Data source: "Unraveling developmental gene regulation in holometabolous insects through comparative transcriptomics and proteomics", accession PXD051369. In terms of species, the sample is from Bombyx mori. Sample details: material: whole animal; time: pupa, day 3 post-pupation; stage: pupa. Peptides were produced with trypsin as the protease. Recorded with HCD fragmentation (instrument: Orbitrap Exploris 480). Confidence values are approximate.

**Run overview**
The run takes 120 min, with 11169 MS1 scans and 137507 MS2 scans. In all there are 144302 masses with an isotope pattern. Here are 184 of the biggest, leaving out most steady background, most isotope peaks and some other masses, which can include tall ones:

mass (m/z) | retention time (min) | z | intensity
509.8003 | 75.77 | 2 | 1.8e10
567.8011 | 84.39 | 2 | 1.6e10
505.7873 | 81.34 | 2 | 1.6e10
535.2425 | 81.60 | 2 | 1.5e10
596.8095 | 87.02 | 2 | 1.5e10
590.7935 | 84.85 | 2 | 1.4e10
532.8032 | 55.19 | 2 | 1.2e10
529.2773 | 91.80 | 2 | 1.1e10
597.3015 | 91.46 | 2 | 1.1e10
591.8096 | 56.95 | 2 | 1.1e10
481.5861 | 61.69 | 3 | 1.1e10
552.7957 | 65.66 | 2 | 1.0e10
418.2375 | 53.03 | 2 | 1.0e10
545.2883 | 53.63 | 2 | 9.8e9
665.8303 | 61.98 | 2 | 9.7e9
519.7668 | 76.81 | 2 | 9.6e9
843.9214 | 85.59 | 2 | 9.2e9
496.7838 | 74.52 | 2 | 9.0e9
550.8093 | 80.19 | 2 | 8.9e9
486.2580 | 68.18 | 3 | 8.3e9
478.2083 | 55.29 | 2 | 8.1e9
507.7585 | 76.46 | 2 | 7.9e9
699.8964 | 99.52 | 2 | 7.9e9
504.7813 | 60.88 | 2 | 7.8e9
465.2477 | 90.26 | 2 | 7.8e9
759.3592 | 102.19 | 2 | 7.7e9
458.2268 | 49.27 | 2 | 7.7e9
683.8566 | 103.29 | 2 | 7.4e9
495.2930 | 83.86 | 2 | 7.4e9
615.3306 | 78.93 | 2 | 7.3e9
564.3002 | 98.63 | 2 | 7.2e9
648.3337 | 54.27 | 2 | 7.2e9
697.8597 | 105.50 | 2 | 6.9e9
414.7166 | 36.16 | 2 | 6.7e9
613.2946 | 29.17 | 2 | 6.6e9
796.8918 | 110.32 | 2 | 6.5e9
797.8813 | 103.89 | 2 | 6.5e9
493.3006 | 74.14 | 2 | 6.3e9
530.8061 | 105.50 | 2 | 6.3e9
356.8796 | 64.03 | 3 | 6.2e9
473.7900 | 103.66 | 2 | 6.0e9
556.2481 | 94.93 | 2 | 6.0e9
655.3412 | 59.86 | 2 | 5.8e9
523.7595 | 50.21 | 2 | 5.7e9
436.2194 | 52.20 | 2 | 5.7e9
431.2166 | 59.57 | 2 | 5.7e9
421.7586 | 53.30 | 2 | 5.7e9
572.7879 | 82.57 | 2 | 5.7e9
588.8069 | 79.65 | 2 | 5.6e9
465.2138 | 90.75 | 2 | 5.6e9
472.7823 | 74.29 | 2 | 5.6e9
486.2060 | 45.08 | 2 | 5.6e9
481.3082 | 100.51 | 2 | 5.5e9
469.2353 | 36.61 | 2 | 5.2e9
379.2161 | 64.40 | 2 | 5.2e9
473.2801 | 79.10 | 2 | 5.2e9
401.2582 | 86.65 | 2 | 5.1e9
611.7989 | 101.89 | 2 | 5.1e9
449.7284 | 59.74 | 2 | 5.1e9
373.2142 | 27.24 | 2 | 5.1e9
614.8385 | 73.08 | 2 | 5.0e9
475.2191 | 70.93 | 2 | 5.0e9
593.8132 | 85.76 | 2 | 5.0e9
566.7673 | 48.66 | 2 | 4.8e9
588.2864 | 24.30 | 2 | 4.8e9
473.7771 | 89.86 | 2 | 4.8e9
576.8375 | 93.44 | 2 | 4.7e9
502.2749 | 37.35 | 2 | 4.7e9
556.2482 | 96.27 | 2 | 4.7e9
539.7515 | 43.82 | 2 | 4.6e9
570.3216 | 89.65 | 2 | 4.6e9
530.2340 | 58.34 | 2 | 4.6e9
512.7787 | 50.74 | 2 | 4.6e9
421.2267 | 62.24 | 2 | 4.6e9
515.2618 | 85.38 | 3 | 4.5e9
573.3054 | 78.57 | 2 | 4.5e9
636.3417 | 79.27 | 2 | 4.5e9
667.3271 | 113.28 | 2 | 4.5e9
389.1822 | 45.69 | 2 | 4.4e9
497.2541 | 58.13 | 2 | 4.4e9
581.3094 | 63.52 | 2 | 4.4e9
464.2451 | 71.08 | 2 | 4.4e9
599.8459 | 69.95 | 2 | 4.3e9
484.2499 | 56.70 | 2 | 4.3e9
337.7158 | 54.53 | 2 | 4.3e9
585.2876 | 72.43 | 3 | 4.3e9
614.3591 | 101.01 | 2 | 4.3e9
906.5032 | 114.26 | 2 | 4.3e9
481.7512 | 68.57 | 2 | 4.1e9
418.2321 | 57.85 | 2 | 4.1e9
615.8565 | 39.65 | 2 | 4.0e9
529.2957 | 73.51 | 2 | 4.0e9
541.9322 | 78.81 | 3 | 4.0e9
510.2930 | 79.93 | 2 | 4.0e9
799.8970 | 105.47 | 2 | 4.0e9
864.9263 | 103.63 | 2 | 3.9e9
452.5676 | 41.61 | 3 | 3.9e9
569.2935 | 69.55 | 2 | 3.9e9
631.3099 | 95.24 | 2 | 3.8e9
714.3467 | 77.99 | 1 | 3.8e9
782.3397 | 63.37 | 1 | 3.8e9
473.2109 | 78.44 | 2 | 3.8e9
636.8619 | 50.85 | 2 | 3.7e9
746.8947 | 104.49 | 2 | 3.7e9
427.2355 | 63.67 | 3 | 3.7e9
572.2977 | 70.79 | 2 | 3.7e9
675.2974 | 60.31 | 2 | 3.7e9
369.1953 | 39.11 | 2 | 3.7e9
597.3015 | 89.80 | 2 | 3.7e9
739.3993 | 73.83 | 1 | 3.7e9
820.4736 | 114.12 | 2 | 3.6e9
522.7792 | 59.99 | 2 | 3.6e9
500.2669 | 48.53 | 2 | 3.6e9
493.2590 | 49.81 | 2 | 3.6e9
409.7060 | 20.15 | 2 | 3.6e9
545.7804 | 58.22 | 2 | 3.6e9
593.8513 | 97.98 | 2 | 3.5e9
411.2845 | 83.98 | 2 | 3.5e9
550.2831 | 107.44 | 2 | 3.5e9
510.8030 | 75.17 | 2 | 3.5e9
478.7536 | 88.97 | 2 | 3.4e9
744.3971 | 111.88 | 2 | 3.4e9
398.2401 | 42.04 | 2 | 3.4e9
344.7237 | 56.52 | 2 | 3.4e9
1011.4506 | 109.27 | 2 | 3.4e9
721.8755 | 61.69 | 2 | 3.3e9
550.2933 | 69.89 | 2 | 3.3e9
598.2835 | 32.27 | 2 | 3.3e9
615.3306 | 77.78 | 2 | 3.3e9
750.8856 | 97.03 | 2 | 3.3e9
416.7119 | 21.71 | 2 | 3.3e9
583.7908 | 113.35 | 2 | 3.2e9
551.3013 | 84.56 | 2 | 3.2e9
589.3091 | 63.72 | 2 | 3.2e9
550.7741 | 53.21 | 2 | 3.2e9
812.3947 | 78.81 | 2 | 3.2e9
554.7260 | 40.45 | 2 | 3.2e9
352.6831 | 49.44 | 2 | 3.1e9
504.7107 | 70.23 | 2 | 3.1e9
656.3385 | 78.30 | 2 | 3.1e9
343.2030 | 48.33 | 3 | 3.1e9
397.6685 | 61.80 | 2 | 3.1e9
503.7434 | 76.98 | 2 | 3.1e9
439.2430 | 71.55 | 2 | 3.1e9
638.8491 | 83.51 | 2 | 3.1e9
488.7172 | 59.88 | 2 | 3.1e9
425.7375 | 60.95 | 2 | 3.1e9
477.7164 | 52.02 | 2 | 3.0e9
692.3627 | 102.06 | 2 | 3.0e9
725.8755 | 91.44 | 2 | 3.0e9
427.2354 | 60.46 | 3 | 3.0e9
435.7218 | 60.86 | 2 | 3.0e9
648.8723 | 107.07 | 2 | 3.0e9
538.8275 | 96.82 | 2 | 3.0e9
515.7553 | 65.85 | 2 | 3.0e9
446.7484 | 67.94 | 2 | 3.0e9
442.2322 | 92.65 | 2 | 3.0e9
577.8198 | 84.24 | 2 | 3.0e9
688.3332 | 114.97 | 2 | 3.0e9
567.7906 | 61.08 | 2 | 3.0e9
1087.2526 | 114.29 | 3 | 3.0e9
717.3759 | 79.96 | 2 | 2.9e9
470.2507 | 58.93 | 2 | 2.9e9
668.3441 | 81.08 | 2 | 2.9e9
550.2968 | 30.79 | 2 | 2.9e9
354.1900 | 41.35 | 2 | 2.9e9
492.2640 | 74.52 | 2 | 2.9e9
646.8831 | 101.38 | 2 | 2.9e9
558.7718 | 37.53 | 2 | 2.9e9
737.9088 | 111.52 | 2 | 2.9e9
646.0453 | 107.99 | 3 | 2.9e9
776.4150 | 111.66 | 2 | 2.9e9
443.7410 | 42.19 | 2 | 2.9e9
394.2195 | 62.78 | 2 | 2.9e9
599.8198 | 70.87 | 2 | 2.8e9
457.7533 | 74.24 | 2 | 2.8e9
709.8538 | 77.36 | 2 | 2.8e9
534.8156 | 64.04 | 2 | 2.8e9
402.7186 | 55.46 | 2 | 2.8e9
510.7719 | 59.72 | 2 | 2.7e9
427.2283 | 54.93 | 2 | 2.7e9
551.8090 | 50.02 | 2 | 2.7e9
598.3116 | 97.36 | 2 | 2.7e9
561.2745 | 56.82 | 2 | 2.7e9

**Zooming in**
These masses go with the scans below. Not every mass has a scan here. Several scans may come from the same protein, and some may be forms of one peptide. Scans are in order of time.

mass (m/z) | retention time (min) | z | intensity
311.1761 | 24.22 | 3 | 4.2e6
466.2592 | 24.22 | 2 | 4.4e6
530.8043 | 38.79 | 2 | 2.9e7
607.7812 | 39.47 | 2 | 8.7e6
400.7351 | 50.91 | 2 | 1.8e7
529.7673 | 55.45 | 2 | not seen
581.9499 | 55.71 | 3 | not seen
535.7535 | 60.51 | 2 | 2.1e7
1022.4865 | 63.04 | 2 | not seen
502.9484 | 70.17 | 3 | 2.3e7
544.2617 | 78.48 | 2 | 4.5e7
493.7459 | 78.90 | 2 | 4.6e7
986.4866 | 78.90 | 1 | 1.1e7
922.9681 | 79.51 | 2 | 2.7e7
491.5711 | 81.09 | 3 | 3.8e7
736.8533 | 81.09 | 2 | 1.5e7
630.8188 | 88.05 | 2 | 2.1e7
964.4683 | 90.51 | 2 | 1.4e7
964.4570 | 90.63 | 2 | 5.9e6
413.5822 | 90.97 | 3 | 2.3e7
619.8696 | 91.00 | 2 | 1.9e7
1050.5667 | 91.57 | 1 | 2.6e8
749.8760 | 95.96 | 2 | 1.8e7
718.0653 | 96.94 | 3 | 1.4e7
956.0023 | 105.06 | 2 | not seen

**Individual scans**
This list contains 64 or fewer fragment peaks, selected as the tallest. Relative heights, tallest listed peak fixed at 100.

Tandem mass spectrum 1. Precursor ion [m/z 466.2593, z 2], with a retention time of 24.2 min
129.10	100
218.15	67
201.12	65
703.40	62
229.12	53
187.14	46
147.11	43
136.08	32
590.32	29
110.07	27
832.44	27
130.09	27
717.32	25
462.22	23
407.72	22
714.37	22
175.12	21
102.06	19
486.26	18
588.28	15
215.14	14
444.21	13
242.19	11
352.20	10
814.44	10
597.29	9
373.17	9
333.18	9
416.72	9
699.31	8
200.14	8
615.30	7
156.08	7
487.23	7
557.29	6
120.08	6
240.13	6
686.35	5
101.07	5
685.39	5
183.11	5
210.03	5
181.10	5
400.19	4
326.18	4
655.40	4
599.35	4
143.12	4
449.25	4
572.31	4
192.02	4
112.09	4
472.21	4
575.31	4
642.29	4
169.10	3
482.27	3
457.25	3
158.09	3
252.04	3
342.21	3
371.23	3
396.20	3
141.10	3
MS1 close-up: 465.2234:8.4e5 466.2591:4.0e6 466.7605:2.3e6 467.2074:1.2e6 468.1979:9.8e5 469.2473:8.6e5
Possible identities:
1. VELKEDAK	high, 99%
Identified fragments: 129.10 is y1-18; 218.15 is y2; 201.12 is a2; 703.40 is y6; 229.12 is b2; 147.11 is y1; 590.32 is y5; 832.44 is y7; 130.09 is y1-17; 462.22 is y4; 407.72 is y7-18(2+); 714.37 is b6; 102.06 is immonium E; 486.26 is LKED internal; 444.21 is y4-18; 242.19 is LK internal; 352.20 is y6(2+); 814.44 is y7-18; 373.17 is KED internal; 333.18 is y3; 416.72 is y7(2+); 200.14 is y2-18; 685.39 is y6-18; 599.35 is b5; 572.31 is y5-18; 457.25 is precursor-18(2+); 342.21 is b3

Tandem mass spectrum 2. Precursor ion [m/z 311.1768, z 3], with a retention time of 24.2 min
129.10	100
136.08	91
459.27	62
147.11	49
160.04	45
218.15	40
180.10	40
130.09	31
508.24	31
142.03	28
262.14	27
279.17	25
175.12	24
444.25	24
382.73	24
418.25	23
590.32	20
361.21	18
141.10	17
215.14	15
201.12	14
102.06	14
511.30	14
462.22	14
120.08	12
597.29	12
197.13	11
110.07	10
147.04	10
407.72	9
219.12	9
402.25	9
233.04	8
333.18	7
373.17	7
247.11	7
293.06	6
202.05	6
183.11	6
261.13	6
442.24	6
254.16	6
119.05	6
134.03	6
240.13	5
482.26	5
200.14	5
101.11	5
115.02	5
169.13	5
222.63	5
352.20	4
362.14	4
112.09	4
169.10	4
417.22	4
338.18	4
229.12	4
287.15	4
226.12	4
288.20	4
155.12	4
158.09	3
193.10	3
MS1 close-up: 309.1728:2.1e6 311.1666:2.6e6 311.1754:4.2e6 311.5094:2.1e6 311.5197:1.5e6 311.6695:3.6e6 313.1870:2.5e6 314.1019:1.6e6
Same neutral mass as scan 1, in a different charge state and at about the same time. Shared peaks include scan 1's b2, y1, y2, y3, y4, y5 and y6(2+).
Possible identities:
1. VELKEDAK	fairly high, 90%
Identified fragments: 129.10 is y1-18; 147.11 is y1; 218.15 is y2; 130.09 is y1-17; 590.32 is y5; 201.12 is a2; 102.06 is immonium E; 462.22 is y4; 407.72 is y7-18(2+); 333.18 is y3; 200.14 is y2-18; 101.11 is immonium K; 352.20 is y6(2+); 229.12 is b2; 287.15 is y5-17(2+)

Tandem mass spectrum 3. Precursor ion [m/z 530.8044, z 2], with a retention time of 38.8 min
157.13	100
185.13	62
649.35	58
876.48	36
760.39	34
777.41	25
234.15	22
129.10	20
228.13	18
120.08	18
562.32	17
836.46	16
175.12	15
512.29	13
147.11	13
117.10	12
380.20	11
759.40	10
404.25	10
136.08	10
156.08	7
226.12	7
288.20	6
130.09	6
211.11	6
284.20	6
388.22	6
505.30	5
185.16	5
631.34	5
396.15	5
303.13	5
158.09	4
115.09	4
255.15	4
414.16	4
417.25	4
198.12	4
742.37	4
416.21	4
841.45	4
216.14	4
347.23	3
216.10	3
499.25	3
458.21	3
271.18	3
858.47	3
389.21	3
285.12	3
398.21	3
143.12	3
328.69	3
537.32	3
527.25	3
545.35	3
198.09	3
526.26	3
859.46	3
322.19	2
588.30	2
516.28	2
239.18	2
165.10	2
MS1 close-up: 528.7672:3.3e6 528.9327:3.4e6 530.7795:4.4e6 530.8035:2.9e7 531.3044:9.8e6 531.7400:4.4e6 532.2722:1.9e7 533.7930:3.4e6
Possible identities:
1. AIVQSGTGISK	high, 99%
Identified fragments: 157.13 is a2; 185.13 is b2; 649.35 is y7; 876.48 is y9; 760.39 is y8-17; 777.41 is y8; 234.15 is y2; 129.10 is y1-18; 228.13 is VQ internal; 562.32 is y6; 147.11 is y1; 380.20 is y8-18(2+); 759.40 is y8-18; 404.25 is y4; 130.09 is y1-17; 284.20 is b3; 505.30 is y5; 631.34 is y7-18; 303.13 is SGTG internal; 216.14 is y2-18; 347.23 is y3; 216.10 is QS internal; 858.47 is y9-18; 389.21 is y8(2+); 198.09 is QS-18 internal

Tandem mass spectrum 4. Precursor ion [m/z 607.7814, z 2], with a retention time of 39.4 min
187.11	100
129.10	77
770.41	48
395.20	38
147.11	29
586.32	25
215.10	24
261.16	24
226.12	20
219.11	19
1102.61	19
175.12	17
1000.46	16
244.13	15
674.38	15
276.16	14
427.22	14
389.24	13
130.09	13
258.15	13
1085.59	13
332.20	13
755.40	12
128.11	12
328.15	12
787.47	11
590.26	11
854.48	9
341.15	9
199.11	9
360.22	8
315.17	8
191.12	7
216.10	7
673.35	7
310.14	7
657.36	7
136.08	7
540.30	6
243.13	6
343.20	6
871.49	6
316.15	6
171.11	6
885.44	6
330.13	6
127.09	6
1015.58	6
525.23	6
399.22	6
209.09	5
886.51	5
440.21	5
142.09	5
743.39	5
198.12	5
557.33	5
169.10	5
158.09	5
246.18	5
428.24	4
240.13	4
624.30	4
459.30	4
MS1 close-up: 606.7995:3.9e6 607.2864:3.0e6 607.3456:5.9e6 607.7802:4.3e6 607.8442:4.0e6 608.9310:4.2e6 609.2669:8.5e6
Possible identities:
1. DVDDPSPQDVK	high, 99%
Identified fragments: 187.11 is a2; 129.10 is y1-18; 770.41 is y7; 147.11 is y1; 586.32 is y5; 215.10 is b2; 1000.46 is y9; 130.09 is y1-17; 341.15 is PQD internal; 673.35 is y6; 343.20 is y3-18; 885.44 is y8; 330.13 is b3; 525.23 is PSPQD internal; 440.21 is PQDV internal; 246.18 is y2; 624.30 is PSPQDV internal

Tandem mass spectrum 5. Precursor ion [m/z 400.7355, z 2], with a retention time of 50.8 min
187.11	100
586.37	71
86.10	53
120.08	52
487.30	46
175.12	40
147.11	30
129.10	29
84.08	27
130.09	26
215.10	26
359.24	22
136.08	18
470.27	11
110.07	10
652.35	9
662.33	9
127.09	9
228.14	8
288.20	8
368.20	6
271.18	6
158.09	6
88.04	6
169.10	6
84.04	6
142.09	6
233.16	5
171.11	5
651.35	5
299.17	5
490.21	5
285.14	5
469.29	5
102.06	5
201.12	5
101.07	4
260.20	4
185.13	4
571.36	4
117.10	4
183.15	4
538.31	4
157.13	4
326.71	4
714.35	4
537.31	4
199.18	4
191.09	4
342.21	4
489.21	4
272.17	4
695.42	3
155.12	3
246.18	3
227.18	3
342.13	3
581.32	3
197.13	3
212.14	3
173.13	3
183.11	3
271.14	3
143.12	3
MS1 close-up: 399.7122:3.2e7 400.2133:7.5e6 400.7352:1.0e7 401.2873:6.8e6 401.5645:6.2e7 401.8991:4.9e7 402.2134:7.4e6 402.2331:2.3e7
Possible identities:
1. DVVQALR	fairly high, 90%
Identified fragments: 187.11 is a2; 586.37 is y5; 86.10 is immonium L/I; 487.30 is y4; 175.12 is y1; 215.10 is b2; 359.24 is y3; 470.27 is y4-17; 228.14 is VQ internal; 288.20 is y2; 271.18 is y2-17; 158.09 is y1-17; 88.04 is a1; 84.04 is immonium Q-17; 299.17 is VQA internal; 469.29 is y4-18; 101.07 is immonium Q; 185.13 is AL internal; 157.13 is AL-28 internal; 342.21 is y3-17

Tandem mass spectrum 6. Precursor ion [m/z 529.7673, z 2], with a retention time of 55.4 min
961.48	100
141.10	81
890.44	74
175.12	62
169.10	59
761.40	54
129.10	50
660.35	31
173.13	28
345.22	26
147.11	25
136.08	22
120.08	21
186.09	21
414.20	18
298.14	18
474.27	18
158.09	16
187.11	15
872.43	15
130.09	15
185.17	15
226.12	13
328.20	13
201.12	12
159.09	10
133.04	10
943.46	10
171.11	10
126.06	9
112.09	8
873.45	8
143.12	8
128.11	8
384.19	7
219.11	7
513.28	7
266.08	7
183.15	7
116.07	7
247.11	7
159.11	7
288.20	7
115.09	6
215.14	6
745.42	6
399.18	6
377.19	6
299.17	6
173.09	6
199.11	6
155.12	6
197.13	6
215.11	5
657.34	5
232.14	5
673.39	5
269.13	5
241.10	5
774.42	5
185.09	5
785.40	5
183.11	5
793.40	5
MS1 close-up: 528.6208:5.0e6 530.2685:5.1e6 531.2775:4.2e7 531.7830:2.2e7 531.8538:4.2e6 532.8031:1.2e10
Possible identities:
1. PAETWEGIR	high, 99%
Identified fragments: 961.48 is y8; 141.10 is a2; 890.44 is y7; 175.12 is y1; 169.10 is b2; 761.40 is y6; 660.35 is y5; 345.22 is y3; 298.14 is b3; 474.27 is y4; 158.09 is y1-17; 872.43 is y7-18; 328.20 is y3-17; 159.09 is immonium W; 943.46 is y8-18; 171.11 is GI internal; 112.09 is immonium R-17; 143.12 is GI-28 internal; 288.20 is y2; 399.18 is b4

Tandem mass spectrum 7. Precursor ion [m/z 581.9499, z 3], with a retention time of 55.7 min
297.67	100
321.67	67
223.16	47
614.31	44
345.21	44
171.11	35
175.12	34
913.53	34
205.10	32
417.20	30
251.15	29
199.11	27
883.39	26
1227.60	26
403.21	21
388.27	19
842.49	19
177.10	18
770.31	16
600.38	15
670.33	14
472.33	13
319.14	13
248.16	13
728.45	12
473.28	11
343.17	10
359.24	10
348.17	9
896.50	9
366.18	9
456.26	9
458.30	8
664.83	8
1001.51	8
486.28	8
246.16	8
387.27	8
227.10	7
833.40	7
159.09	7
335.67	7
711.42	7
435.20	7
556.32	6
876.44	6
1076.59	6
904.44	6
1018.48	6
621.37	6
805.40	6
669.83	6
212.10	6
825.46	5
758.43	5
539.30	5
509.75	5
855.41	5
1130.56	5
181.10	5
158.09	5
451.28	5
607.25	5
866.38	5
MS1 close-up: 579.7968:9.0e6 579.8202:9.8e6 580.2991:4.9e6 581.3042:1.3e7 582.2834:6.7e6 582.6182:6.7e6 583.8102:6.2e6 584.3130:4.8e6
Possible identities:
1. FGNPTPEENHYLPTK	high, 99%
Identified fragments: 614.31 is y10(2+); 345.21 is y3; 205.10 is b2; 1227.60 is y10; 177.10 is a2; 770.31 is PEENHY internal; 319.14 is b3; 248.16 is y2; 458.30 is y4; 664.83 is y11(2+); 1001.51 is y8; 758.43 is y6; 1130.56 is y9; 607.25 is PEENH internal

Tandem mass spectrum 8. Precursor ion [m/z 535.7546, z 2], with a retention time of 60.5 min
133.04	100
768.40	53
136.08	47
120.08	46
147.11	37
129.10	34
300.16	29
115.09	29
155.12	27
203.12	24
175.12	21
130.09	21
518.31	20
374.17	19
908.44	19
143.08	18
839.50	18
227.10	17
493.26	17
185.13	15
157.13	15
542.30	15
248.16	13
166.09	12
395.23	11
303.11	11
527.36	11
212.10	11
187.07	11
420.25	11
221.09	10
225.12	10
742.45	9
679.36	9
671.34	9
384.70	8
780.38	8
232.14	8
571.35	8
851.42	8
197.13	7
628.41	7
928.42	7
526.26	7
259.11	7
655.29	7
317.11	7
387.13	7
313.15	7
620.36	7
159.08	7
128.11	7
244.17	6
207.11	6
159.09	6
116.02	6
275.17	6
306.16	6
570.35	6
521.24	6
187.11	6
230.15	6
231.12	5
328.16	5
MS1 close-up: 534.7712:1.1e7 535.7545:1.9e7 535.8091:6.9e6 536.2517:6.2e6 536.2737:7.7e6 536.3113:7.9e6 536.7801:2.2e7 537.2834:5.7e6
Possible identities:
1. AAC[+57.0215]PEFFTK	high, 99%
Identified fragments: 133.04 is immonium C(cam); 768.40 is y6; 120.08 is immonium F; 147.11 is y1; 129.10 is y1-18; 115.09 is a2; 130.09 is y1-17; 374.17 is PEF internal; 143.08 is b2; 542.30 is y4; 248.16 is y2; 395.23 is y3; 303.11 is b3; 671.34 is y5; 384.70 is y6(2+); 928.42 is y7; 387.13 is C[+57.0215]PE internal; 521.24 is PEFF internal; 230.15 is y2-18

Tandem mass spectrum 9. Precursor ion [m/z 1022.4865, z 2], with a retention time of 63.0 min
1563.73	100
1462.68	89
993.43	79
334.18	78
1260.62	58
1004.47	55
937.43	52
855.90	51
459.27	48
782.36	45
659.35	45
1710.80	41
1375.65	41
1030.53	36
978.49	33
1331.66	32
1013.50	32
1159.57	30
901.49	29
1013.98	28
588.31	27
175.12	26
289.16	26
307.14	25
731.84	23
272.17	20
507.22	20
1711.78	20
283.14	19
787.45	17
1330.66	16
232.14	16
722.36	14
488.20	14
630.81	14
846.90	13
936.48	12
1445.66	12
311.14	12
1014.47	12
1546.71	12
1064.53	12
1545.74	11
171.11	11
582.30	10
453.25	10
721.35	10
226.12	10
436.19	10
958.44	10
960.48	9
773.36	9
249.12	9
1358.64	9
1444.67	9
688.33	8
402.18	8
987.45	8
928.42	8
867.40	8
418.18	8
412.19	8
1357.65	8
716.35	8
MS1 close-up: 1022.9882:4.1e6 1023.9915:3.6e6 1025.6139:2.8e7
Possible identities:
1. GLYFTSDTEENKAEGLNR	high, 99%
Identified fragments: 1563.73 is y14; 1462.68 is y13; 334.18 is b3; 1260.62 is y11; 937.43 is y16(2+); 855.90 is y15(2+); 459.27 is y4; 782.36 is y14(2+); 659.35 is y6; 1710.80 is y15; 1375.65 is y12; 1030.53 is y9; 1159.57 is y10; 901.49 is y8; 1013.98 is precursor-17(2+); 588.31 is y5; 175.12 is y1; 289.16 is y2; 731.84 is y13(2+); 283.14 is YF-28 internal; 787.45 is y7; 630.81 is y11(2+); 846.90 is y15-18(2+); 1445.66 is y13-17; 311.14 is YF internal; 1546.71 is y14-17; 171.11 is b2; 582.30 is b5; 773.36 is y14-18(2+); 249.12 is FT internal; 1358.64 is y12-18+i; 1444.67 is y13-18; 688.33 is y12(2+); 928.42 is y16-18(2+); 412.19 is YFT internal; 1357.65 is y12-18

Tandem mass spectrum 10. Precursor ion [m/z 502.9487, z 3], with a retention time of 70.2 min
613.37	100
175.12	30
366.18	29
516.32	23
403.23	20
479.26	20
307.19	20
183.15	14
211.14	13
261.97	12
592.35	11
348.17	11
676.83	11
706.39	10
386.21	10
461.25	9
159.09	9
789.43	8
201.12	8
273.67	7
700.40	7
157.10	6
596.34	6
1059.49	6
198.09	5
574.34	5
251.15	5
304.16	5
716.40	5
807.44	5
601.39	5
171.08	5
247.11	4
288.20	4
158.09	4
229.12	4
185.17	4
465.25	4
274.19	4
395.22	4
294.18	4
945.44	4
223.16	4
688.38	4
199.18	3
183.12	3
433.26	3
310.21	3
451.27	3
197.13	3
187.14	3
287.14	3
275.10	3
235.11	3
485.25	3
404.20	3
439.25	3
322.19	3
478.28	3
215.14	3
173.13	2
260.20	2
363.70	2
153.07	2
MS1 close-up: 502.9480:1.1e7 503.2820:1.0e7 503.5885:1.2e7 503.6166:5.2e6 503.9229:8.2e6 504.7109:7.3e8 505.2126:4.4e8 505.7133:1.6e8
Possible identities:
1. EVHIINTSPLVER	high, 99%
Identified fragments: 613.37 is y5; 175.12 is y1; 366.18 is b3; 516.32 is y4; 403.23 is y3; 479.26 is b4; 307.19 is y5(2+); 183.15 is PL-28 internal; 211.14 is PL internal; 592.35 is b5; 348.17 is b3-18; 706.39 is b6; 461.25 is b4-18; 789.43 is b7-18; 201.12 is a2; 700.40 is y6; 596.34 is y5-17; 574.34 is b5-18; 251.15 is HI internal; 304.16 is y2; 807.44 is b7; 158.09 is y1-17; 229.12 is b2; 395.22 is b7-18(2+); 223.16 is HI-28 internal; 688.38 is b6-18; 310.21 is PLV internal; 451.27 is a4; 287.14 is y2-17; 478.28 is HIIN internal

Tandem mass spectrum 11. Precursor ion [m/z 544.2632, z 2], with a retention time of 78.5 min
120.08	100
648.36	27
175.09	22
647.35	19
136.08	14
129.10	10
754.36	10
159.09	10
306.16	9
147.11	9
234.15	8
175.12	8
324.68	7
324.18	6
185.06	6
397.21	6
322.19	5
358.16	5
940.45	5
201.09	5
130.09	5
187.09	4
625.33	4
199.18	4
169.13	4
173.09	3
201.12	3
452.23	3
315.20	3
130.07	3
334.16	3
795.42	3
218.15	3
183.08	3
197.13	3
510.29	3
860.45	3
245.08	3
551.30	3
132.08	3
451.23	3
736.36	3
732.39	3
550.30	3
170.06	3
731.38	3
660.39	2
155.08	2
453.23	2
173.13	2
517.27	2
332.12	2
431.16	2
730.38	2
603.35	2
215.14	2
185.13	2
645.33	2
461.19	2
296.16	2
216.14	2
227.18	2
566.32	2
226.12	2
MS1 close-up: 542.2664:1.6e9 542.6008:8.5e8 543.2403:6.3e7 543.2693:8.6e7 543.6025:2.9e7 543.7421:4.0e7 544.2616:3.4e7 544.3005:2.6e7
Possible identities:
1. FWEDLYSK	fairly high, 90%
Identified fragments: 120.08 is immonium F; 136.08 is immonium Y; 129.10 is y1-18; 754.36 is y6; 159.09 is immonium W; 306.16 is a2; 147.11 is y1; 234.15 is y2; 397.21 is y3; 358.16 is EDL internal; 940.45 is y7; 130.09 is y1-17; 625.33 is y5; 334.16 is b2; 510.29 is y4; 245.08 is ED internal; 736.36 is y6-18; 431.16 is WED internal; 216.14 is y2-18

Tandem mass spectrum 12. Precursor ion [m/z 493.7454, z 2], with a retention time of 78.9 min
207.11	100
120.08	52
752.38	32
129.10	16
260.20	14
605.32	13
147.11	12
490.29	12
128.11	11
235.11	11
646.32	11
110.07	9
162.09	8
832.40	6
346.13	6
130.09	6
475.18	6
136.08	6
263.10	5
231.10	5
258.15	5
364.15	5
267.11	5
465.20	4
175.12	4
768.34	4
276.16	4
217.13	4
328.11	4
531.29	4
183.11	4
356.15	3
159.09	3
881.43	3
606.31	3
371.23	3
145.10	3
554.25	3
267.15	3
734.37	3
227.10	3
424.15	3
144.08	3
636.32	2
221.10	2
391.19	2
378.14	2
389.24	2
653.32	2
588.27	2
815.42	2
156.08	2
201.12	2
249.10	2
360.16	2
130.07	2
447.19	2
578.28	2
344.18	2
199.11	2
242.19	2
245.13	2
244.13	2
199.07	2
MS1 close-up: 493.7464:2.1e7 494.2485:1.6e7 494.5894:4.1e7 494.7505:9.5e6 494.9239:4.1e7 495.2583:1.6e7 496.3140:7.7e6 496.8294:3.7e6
Possible identities:
1. SFFDTELK	high, 99%
Identified fragments: 207.11 is a2; 120.08 is immonium F; 752.38 is y6; 129.10 is y1-18; 260.20 is y2; 605.32 is y5; 147.11 is y1; 490.29 is y4; 235.11 is b2; 130.09 is y1-17; 263.10 is FD internal; 231.10 is TE internal; 364.15 is FDT internal; 371.23 is y3-18; 734.37 is y6-18; 389.24 is y3; 344.18 is TEL internal; 242.19 is y2-18
Likely interfering peptide: LPFDKIDVYDEK [z=3] - 276.16 is y2; 554.25 is y4; 653.32 is y5; 768.34 is y6; 881.43 is y7

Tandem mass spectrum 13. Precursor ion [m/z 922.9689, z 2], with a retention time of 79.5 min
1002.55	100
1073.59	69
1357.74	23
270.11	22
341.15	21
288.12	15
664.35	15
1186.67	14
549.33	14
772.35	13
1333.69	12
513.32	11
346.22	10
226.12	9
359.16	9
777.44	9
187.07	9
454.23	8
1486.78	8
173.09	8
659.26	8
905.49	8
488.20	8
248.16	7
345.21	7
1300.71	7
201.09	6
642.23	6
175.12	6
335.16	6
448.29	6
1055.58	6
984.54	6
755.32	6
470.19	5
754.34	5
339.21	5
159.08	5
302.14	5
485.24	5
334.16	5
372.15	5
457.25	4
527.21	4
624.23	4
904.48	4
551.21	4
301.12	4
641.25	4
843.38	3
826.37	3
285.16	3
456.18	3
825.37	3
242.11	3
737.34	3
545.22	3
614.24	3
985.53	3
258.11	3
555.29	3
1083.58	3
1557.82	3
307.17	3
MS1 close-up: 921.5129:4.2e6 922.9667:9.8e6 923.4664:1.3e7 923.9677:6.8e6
Possible identities:
1. DATAEGNIAPQIDTSLTK	high, 99%
Identified fragments: 1002.55 is y9; 1073.59 is y10; 1357.74 is y13; 270.11 is b3-18; 341.15 is b4-18; 288.12 is b3; 664.35 is y6; 1186.67 is y11; 549.33 is y5; 772.35 is b8; 226.12 is PQ internal; 359.16 is b4; 777.44 is y7; 187.07 is b2; 454.23 is PQID internal; 1486.78 is y14; 173.09 is AT internal; 659.26 is b7; 905.49 is y8; 488.20 is b5; 248.16 is y2; 1300.71 is y12; 201.09 is AE internal; 1055.58 is y10-18; 984.54 is y9-18; 755.32 is b8-17; 470.19 is b5-18; 754.34 is b8-18; 159.08 is a2; 302.14 is TAE internal; 372.15 is AEGN internal; 527.21 is b6-18; 301.12 is EGN internal; 641.25 is b7-18; 826.37 is b9-18+i; 285.16 is GNI internal; 825.37 is b9-18; 545.22 is b6; 258.11 is AEG internal; 1557.82 is y15

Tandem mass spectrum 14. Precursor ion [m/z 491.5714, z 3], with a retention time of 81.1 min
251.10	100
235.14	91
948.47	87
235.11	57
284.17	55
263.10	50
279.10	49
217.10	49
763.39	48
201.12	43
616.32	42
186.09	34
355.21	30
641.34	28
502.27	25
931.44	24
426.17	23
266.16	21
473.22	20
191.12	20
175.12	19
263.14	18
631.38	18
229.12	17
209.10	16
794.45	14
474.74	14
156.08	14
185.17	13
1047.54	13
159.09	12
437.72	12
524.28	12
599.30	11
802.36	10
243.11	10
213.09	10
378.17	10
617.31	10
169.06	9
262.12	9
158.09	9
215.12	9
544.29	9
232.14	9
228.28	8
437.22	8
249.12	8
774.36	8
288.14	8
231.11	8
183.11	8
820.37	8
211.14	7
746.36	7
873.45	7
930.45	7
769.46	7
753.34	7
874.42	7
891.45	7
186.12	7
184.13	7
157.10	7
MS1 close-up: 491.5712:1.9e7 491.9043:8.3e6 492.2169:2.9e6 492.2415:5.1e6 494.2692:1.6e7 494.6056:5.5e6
Possible identities:
1. FDYVGQFNFAHK	high, 99%
Identified fragments: 948.47 is y8; 235.11 is a2; 284.17 is y2; 263.10 is b2; 763.39 is y6; 616.32 is y5; 355.21 is y3; 931.44 is y8-17; 426.17 is b3; 266.16 is y2-18; 474.74 is y8(2+); 1047.54 is y9; 437.72 is y7-17(2+); 524.28 is y9(2+); 599.30 is y5-17; 378.17 is DYV internal; 746.36 is y6-17; 874.42 is y7-17; 891.45 is y7

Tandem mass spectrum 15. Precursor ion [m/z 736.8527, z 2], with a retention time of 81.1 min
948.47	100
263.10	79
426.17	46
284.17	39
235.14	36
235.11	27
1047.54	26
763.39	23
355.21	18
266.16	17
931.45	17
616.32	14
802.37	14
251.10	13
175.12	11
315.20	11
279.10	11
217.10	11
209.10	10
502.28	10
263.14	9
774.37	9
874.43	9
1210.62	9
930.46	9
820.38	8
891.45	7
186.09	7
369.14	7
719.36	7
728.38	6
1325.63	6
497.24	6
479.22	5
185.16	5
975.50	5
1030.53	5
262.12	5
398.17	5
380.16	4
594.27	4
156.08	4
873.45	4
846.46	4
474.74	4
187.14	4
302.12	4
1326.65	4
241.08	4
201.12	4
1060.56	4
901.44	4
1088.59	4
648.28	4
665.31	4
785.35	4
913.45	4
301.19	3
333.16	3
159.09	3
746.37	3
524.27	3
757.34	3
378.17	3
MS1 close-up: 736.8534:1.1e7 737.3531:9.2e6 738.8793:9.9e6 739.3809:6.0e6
Same neutral mass as scan 14, at another charge and at about the same time. The peaks in common include that scan's y3, y5, y6, y7, y8, y8(2+), y9 and y9(2+).
Possible identities:
1. FDYVGQFNFAHK	high, 99%
Identified fragments: 948.47 is y8; 263.10 is b2; 426.17 is b3; 284.17 is y2; 235.14 is YV-28 internal; 235.11 is a2; 1047.54 is y9; 763.39 is y6; 355.21 is y3; 266.16 is y2-18; 931.45 is y8-17; 616.32 is y5; 251.10 is DY-28 internal; 279.10 is DY internal; 209.10 is AH internal; 502.28 is y4; 263.14 is YV internal; 874.43 is y7-17; 891.45 is y7; 186.09 is GQ internal; 1325.63 is y11; 398.17 is a3; 474.74 is y8(2+); 333.16 is GQF internal; 746.37 is y6-17; 524.27 is y9(2+); 378.17 is DYV internal

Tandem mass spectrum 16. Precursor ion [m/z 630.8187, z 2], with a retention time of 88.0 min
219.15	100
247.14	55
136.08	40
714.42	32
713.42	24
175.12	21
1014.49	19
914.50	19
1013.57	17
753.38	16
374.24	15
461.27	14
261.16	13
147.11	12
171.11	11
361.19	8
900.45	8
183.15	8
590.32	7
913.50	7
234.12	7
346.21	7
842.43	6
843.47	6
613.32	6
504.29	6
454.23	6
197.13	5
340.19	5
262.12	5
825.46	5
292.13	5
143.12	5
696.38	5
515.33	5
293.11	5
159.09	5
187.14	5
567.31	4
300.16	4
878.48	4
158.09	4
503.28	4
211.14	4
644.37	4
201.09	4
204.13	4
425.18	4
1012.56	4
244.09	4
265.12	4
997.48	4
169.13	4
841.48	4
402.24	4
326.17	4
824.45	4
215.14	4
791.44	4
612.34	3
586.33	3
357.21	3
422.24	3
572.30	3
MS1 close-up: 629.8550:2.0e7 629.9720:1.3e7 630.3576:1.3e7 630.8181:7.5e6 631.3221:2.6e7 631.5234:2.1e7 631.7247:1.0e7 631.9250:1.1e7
Possible identities:
1. FVNFYESLGGK	high, 99%
Identified fragments: 219.15 is a2; 247.14 is b2; 136.08 is immonium Y; 1014.49 is y9; 753.38 is y7; 374.24 is y4; 461.27 is y5; 261.16 is y3; 147.11 is y1; 171.11 is LG internal; 361.19 is b3; 900.45 is y8; 590.32 is y6; 234.12 is NF-28 internal; 262.12 is NF internal; 143.12 is LG-28 internal; 293.11 is YE internal; 204.13 is y2; 425.18 is NFY internal; 265.12 is YE-28 internal; 357.21 is y4-17; 572.30 is y6-18
Likely interfering peptide: FKGNYGDDISFELAGVR [z=3] - 175.12 is y1; 515.33 is y5; 644.37 is y6; 791.44 is y7; 878.48 is y8

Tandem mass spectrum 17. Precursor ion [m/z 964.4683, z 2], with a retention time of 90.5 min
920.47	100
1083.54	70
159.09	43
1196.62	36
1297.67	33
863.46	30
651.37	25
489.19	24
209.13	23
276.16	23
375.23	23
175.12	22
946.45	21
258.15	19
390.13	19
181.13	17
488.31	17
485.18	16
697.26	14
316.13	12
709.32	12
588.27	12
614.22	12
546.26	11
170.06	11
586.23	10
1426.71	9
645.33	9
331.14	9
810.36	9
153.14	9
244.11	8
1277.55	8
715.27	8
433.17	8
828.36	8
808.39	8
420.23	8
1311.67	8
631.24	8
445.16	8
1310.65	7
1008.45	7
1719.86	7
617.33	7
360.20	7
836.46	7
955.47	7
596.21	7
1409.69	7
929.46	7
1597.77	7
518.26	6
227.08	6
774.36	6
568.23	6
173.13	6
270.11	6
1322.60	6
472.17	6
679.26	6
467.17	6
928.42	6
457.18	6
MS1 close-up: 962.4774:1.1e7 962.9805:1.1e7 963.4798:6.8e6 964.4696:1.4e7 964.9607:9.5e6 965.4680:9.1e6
Possible identities:
1. WGSGNETLYGPDYLVEK	fairly high, 90%
Identified fragments: 920.47 is y8; 1083.54 is y9; 159.09 is immonium W; 1196.62 is y10; 1297.67 is y11; 863.46 is y7; 651.37 is y5; 276.16 is y2; 375.23 is y3; 258.15 is y2-18; 488.31 is y4; 485.18 is b5-17; 614.22 is b6-17; 1426.71 is y12; 331.14 is b3; 244.11 is b2; 1277.55 is b12; 715.27 is b7-17; 433.17 is YGPD internal; 828.36 is b8-17; 631.24 is b6; 1008.45 is b9; 1409.69 is y12-17; 1597.77 is y14; 270.11 is GPD internal

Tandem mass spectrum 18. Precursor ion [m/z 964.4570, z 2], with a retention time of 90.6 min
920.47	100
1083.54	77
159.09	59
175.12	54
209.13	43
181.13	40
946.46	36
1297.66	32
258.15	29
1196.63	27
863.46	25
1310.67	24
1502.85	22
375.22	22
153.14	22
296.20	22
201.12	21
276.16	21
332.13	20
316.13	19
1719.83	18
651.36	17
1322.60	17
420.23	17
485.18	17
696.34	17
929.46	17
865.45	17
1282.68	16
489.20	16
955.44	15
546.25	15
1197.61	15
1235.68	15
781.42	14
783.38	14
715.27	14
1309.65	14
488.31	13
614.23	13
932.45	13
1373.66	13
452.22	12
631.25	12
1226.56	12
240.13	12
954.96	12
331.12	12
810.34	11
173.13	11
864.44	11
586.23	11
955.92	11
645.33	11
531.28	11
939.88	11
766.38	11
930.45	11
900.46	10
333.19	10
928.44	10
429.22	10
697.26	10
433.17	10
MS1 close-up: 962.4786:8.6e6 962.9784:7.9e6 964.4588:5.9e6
The same precursor as scan 17 and at about the same time. Recurring here: scan 17's y3, y4, y5, y7, y8, y9, y10 and y11.
Possible identities:
1. WGSGNETLYGPDYLVEK	high, 99%
Identified fragments: 920.47 is y8; 1083.54 is y9; 159.09 is immonium W; 1297.66 is y11; 258.15 is y2-18; 1196.63 is y10; 863.46 is y7; 375.22 is y3; 276.16 is y2; 651.36 is y5; 485.18 is b5-17; 955.44 is precursor-18(2+); 715.27 is b7-17; 488.31 is y4; 614.23 is b6-17; 452.22 is y8-17(2+); 631.25 is b6; 433.17 is YGPD internal

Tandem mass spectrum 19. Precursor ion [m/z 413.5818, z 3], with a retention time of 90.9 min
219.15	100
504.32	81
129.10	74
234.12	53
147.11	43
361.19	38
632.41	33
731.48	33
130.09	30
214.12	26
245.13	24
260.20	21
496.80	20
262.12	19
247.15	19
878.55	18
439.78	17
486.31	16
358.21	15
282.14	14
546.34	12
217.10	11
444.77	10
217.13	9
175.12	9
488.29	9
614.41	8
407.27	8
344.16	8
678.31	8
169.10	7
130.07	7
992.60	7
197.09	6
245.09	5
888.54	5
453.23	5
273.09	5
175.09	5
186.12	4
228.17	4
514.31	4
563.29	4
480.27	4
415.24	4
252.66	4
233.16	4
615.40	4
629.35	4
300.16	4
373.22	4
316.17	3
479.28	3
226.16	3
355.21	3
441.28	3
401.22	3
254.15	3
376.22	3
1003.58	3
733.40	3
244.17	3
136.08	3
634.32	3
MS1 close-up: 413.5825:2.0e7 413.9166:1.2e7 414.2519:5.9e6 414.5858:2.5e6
Possible identities:
1. FVNFVKPFLK	high, 99%
Identified fragments: 219.15 is a2; 504.32 is y4; 129.10 is y1-18; 234.12 is NF-28 internal; 147.11 is y1; 361.19 is b3; 632.41 is y5; 731.48 is y6; 130.09 is y1-17; 214.12 is VN internal; 245.13 is PF internal; 260.20 is y2; 496.80 is y8(2+); 262.12 is NF internal; 247.15 is b2; 878.55 is y7; 439.78 is y7(2+); 486.31 is y4-18; 358.21 is PFL internal; 546.34 is y9(2+); 217.13 is PF-28 internal; 488.29 is y8-17(2+); 407.27 is y3; 344.16 is b3-17; 992.60 is y8; 186.12 is VN-28 internal; 228.17 is VK internal; 252.66 is y4(2+); 373.22 is KPF internal; 226.16 is KP internal

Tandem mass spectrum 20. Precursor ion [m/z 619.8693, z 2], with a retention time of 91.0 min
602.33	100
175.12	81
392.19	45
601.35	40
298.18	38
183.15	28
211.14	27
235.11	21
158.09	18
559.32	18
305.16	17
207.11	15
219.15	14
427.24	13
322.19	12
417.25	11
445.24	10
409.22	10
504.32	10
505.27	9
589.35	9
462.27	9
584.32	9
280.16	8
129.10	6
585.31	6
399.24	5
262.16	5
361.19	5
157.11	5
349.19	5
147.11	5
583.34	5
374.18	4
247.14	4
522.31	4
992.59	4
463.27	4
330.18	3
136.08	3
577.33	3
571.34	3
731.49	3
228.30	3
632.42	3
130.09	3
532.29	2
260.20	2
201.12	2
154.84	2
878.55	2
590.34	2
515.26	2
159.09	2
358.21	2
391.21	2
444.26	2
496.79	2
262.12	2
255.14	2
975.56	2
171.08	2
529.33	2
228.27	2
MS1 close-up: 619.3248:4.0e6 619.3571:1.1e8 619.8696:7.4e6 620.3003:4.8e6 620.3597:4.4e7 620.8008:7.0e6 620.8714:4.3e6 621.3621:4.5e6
The same neutral mass as scan 19, at another charge and at about the same time. Recurring here: that scan's b3, y1, y2, y4, y5, y6, y7 and y8.
Possible identities:
1. FVNFVKPFLK	fairly high, 90%
Identified fragments: 219.15 is a2; 504.32 is y4; 129.10 is y1-18; 361.19 is b3; 147.11 is y1; 247.14 is b2; 992.59 is y8; 731.49 is y6; 632.42 is y5; 130.09 is y1-17; 260.20 is y2; 878.55 is y7; 975.56 is y8-17

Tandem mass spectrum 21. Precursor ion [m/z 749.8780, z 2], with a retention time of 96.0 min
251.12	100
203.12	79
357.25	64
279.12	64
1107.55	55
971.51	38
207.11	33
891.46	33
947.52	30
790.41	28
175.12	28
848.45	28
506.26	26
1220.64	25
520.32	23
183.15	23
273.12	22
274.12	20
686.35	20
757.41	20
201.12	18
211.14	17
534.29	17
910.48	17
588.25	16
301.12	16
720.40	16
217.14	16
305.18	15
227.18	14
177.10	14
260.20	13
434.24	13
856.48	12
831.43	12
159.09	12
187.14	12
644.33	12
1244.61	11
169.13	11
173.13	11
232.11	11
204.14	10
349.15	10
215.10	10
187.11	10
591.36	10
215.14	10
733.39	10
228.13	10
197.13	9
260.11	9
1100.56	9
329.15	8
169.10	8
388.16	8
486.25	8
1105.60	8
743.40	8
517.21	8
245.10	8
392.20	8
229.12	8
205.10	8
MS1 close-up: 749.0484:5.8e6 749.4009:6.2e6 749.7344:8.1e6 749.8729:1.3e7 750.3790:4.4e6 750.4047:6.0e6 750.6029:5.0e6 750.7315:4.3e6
Possible identities:
1. FMIC[+57.0215]VQEAYPIK	high, 99%
Identified fragments: 251.12 is a2; 357.25 is y3; 279.12 is b2; 1107.55 is y9; 947.52 is y8; 848.45 is y7; 1220.64 is y10; 520.32 is y4; 720.40 is y6; 260.20 is y2; 831.43 is y7-17; 329.15 is QEA internal; 388.16 is C[+57.0215]VQ internal; 517.21 is C[+57.0215]VQE internal; 392.20 is b3
Likely interfering peptide: DLKADTIVDVATLTGAQGTATGK [z=3] - 229.12 is b2; 305.18 is y3; 534.29 is y6; 644.33 is b6; 733.39 is y8; 757.41 is b7; 790.41 is y9; 856.48 is b8; 891.46 is y10; 971.51 is b9; 1105.60 is y12

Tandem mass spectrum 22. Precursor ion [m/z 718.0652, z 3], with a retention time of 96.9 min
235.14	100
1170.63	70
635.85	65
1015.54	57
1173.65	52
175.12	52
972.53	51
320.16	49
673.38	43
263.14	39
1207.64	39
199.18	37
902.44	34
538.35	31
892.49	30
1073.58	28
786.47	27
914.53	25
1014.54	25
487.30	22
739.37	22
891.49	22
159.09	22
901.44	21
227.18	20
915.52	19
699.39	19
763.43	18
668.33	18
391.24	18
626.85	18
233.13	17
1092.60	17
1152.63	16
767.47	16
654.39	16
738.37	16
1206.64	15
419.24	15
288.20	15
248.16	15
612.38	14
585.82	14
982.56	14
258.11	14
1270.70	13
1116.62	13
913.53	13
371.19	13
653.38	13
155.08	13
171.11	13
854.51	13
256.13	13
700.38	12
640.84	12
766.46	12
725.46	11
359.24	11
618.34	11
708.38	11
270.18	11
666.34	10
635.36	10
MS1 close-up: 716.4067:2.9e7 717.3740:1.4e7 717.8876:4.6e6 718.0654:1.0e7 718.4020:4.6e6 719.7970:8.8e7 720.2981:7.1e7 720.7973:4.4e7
Possible identities:
1. IKQELLEQPTGELWQAIR	high, 99%
Identified fragments: 1170.63 is y10; 175.12 is y1; 972.53 is y8; 673.38 is y5; 1073.58 is y9; 786.47 is y6; 487.30 is y4; 159.09 is immonium W; 915.52 is y7; 1152.63 is y10-18; 419.24 is b7-17(2+); 288.20 is y2; 612.38 is b5; 585.82 is y10(2+); 982.56 is b8; 371.19 is QEL internal; 854.51 is b7; 256.13 is PTG internal; 640.84 is y11-18(2+); 725.46 is b6; 359.24 is y3
Likely interfering peptide: YPGTTFIDHLLR [z=2] - 538.35 is y4; 653.38 is y5; 766.46 is y6; 913.53 is y7

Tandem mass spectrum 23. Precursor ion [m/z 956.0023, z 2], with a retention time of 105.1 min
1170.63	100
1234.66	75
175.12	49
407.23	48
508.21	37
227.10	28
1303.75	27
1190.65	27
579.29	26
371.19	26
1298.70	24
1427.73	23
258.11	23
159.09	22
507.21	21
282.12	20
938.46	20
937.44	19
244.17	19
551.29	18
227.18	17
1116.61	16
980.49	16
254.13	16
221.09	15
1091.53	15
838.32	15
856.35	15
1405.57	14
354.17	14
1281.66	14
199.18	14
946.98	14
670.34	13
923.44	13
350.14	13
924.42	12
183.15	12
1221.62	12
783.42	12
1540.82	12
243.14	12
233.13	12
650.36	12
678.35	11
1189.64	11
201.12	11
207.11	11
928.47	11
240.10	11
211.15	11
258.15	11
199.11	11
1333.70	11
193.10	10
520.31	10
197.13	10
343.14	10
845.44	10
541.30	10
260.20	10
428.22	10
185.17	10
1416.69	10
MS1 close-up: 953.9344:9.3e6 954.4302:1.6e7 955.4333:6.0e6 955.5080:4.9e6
Relative to scan 22, this peptide measures about 241.18 Da lighter. Recurring here: scan 22's y1 and y10. Shifted by that mass: that scan's b5 to 371.19 (b3 here).
Possible identities:
1. QELLEQPTGELWQAIR	fairly high, 90%
Identified fragments: 1170.63 is y10; 175.12 is y1; 371.19 is b3; 1298.70 is y11; 1427.73 is y12; 258.11 is b2; 159.09 is immonium W; 354.17 is b3-17; 1281.66 is y11-17; 946.98 is precursor-18(2+); 1221.62 is b11-17; 1540.82 is y13; 240.10 is b2-18

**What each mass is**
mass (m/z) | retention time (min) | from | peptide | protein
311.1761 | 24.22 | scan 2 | VELKEDAK | Cellular retinaldehyde-binding protein (Q1HQ95)
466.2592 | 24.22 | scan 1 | VELKEDAK | Cellular retinaldehyde-binding protein (Q1HQ95)
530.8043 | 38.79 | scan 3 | AIVQSGTGISK | Bmcce-5al
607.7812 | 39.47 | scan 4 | DVDDPSPQDVK | Bmcce-5al
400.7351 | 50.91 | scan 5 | DVVQALR | Bmcce-5al
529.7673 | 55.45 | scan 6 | PAETWEGIR | Bmcce-5al
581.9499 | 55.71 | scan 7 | FGNPTPEENHYLPTK | Bmcce-5al
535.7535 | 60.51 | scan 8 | AAC[+57.0215]PEFFTK | Cellular retinaldehyde-binding protein (Q1HQ95)
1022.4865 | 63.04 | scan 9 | GLYFTSDTEENKAEGLNR | Bmcce-5al
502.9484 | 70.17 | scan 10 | EVHIINTSPLVER | Cellular retinaldehyde-binding protein (Q1HQ95)
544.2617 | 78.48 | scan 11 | FWEDLYSK | Bmcce-5al
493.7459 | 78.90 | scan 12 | SFFDTELK | Bmcce-5al
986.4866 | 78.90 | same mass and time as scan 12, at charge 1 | SFFDTELK | Bmcce-5al
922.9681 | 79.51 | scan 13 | DATAEGNIAPQIDTSLTK | Bmcce-5al
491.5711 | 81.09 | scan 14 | FDYVGQFNFAHK | Bmcce-5al
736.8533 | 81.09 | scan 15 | FDYVGQFNFAHK | Bmcce-5al
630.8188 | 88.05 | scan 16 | FVNFYESLGGK | Bmcce-5al
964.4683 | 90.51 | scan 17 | WGSGNETLYGPDYLVEK | Bmcce-5al
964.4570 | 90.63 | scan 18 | WGSGNETLYGPDYLVEK | Bmcce-5al
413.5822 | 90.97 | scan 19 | FVNFVKPFLK | Cellular retinaldehyde-binding protein (Q1HQ95)
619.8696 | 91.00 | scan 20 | FVNFVKPFLK | Cellular retinaldehyde-binding protein (Q1HQ95)
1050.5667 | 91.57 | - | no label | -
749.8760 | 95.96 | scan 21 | FMIC[+57.0215]VQEAYPIK | Cellular retinaldehyde-binding protein (Q1HQ95)
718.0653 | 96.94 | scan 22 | IKQELLEQPTGELWQAIR | Cellular retinaldehyde-binding protein (Q1HQ95)
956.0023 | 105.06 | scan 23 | QELLEQPTGELWQAIR | Cellular retinaldehyde-binding protein (Q1HQ95)

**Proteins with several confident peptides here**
- Scans 1, 2, 8, 10, 19, 20, 21, 22 and 23: 7 peptides of Cellular retinaldehyde-binding protein (732889, Q1HQ95). These scans cover residues 3-28, 82-90, 186-197 and 200-222 of its 312 residues.
- Scans 3, 4, 5, 6, 7, 9, 11, 12, 13, 14, 15, 16, 17 and 18: 12 peptides of Carboxyl/cholinesterase 5AL (Bmcce-5al, D2KWC1). These scans cover residues 66-92, 127-143, 175-181, 225-235, 373-390, 421-440, 459-469, 484-498, 529-536 and 645-655 of its 656 residues.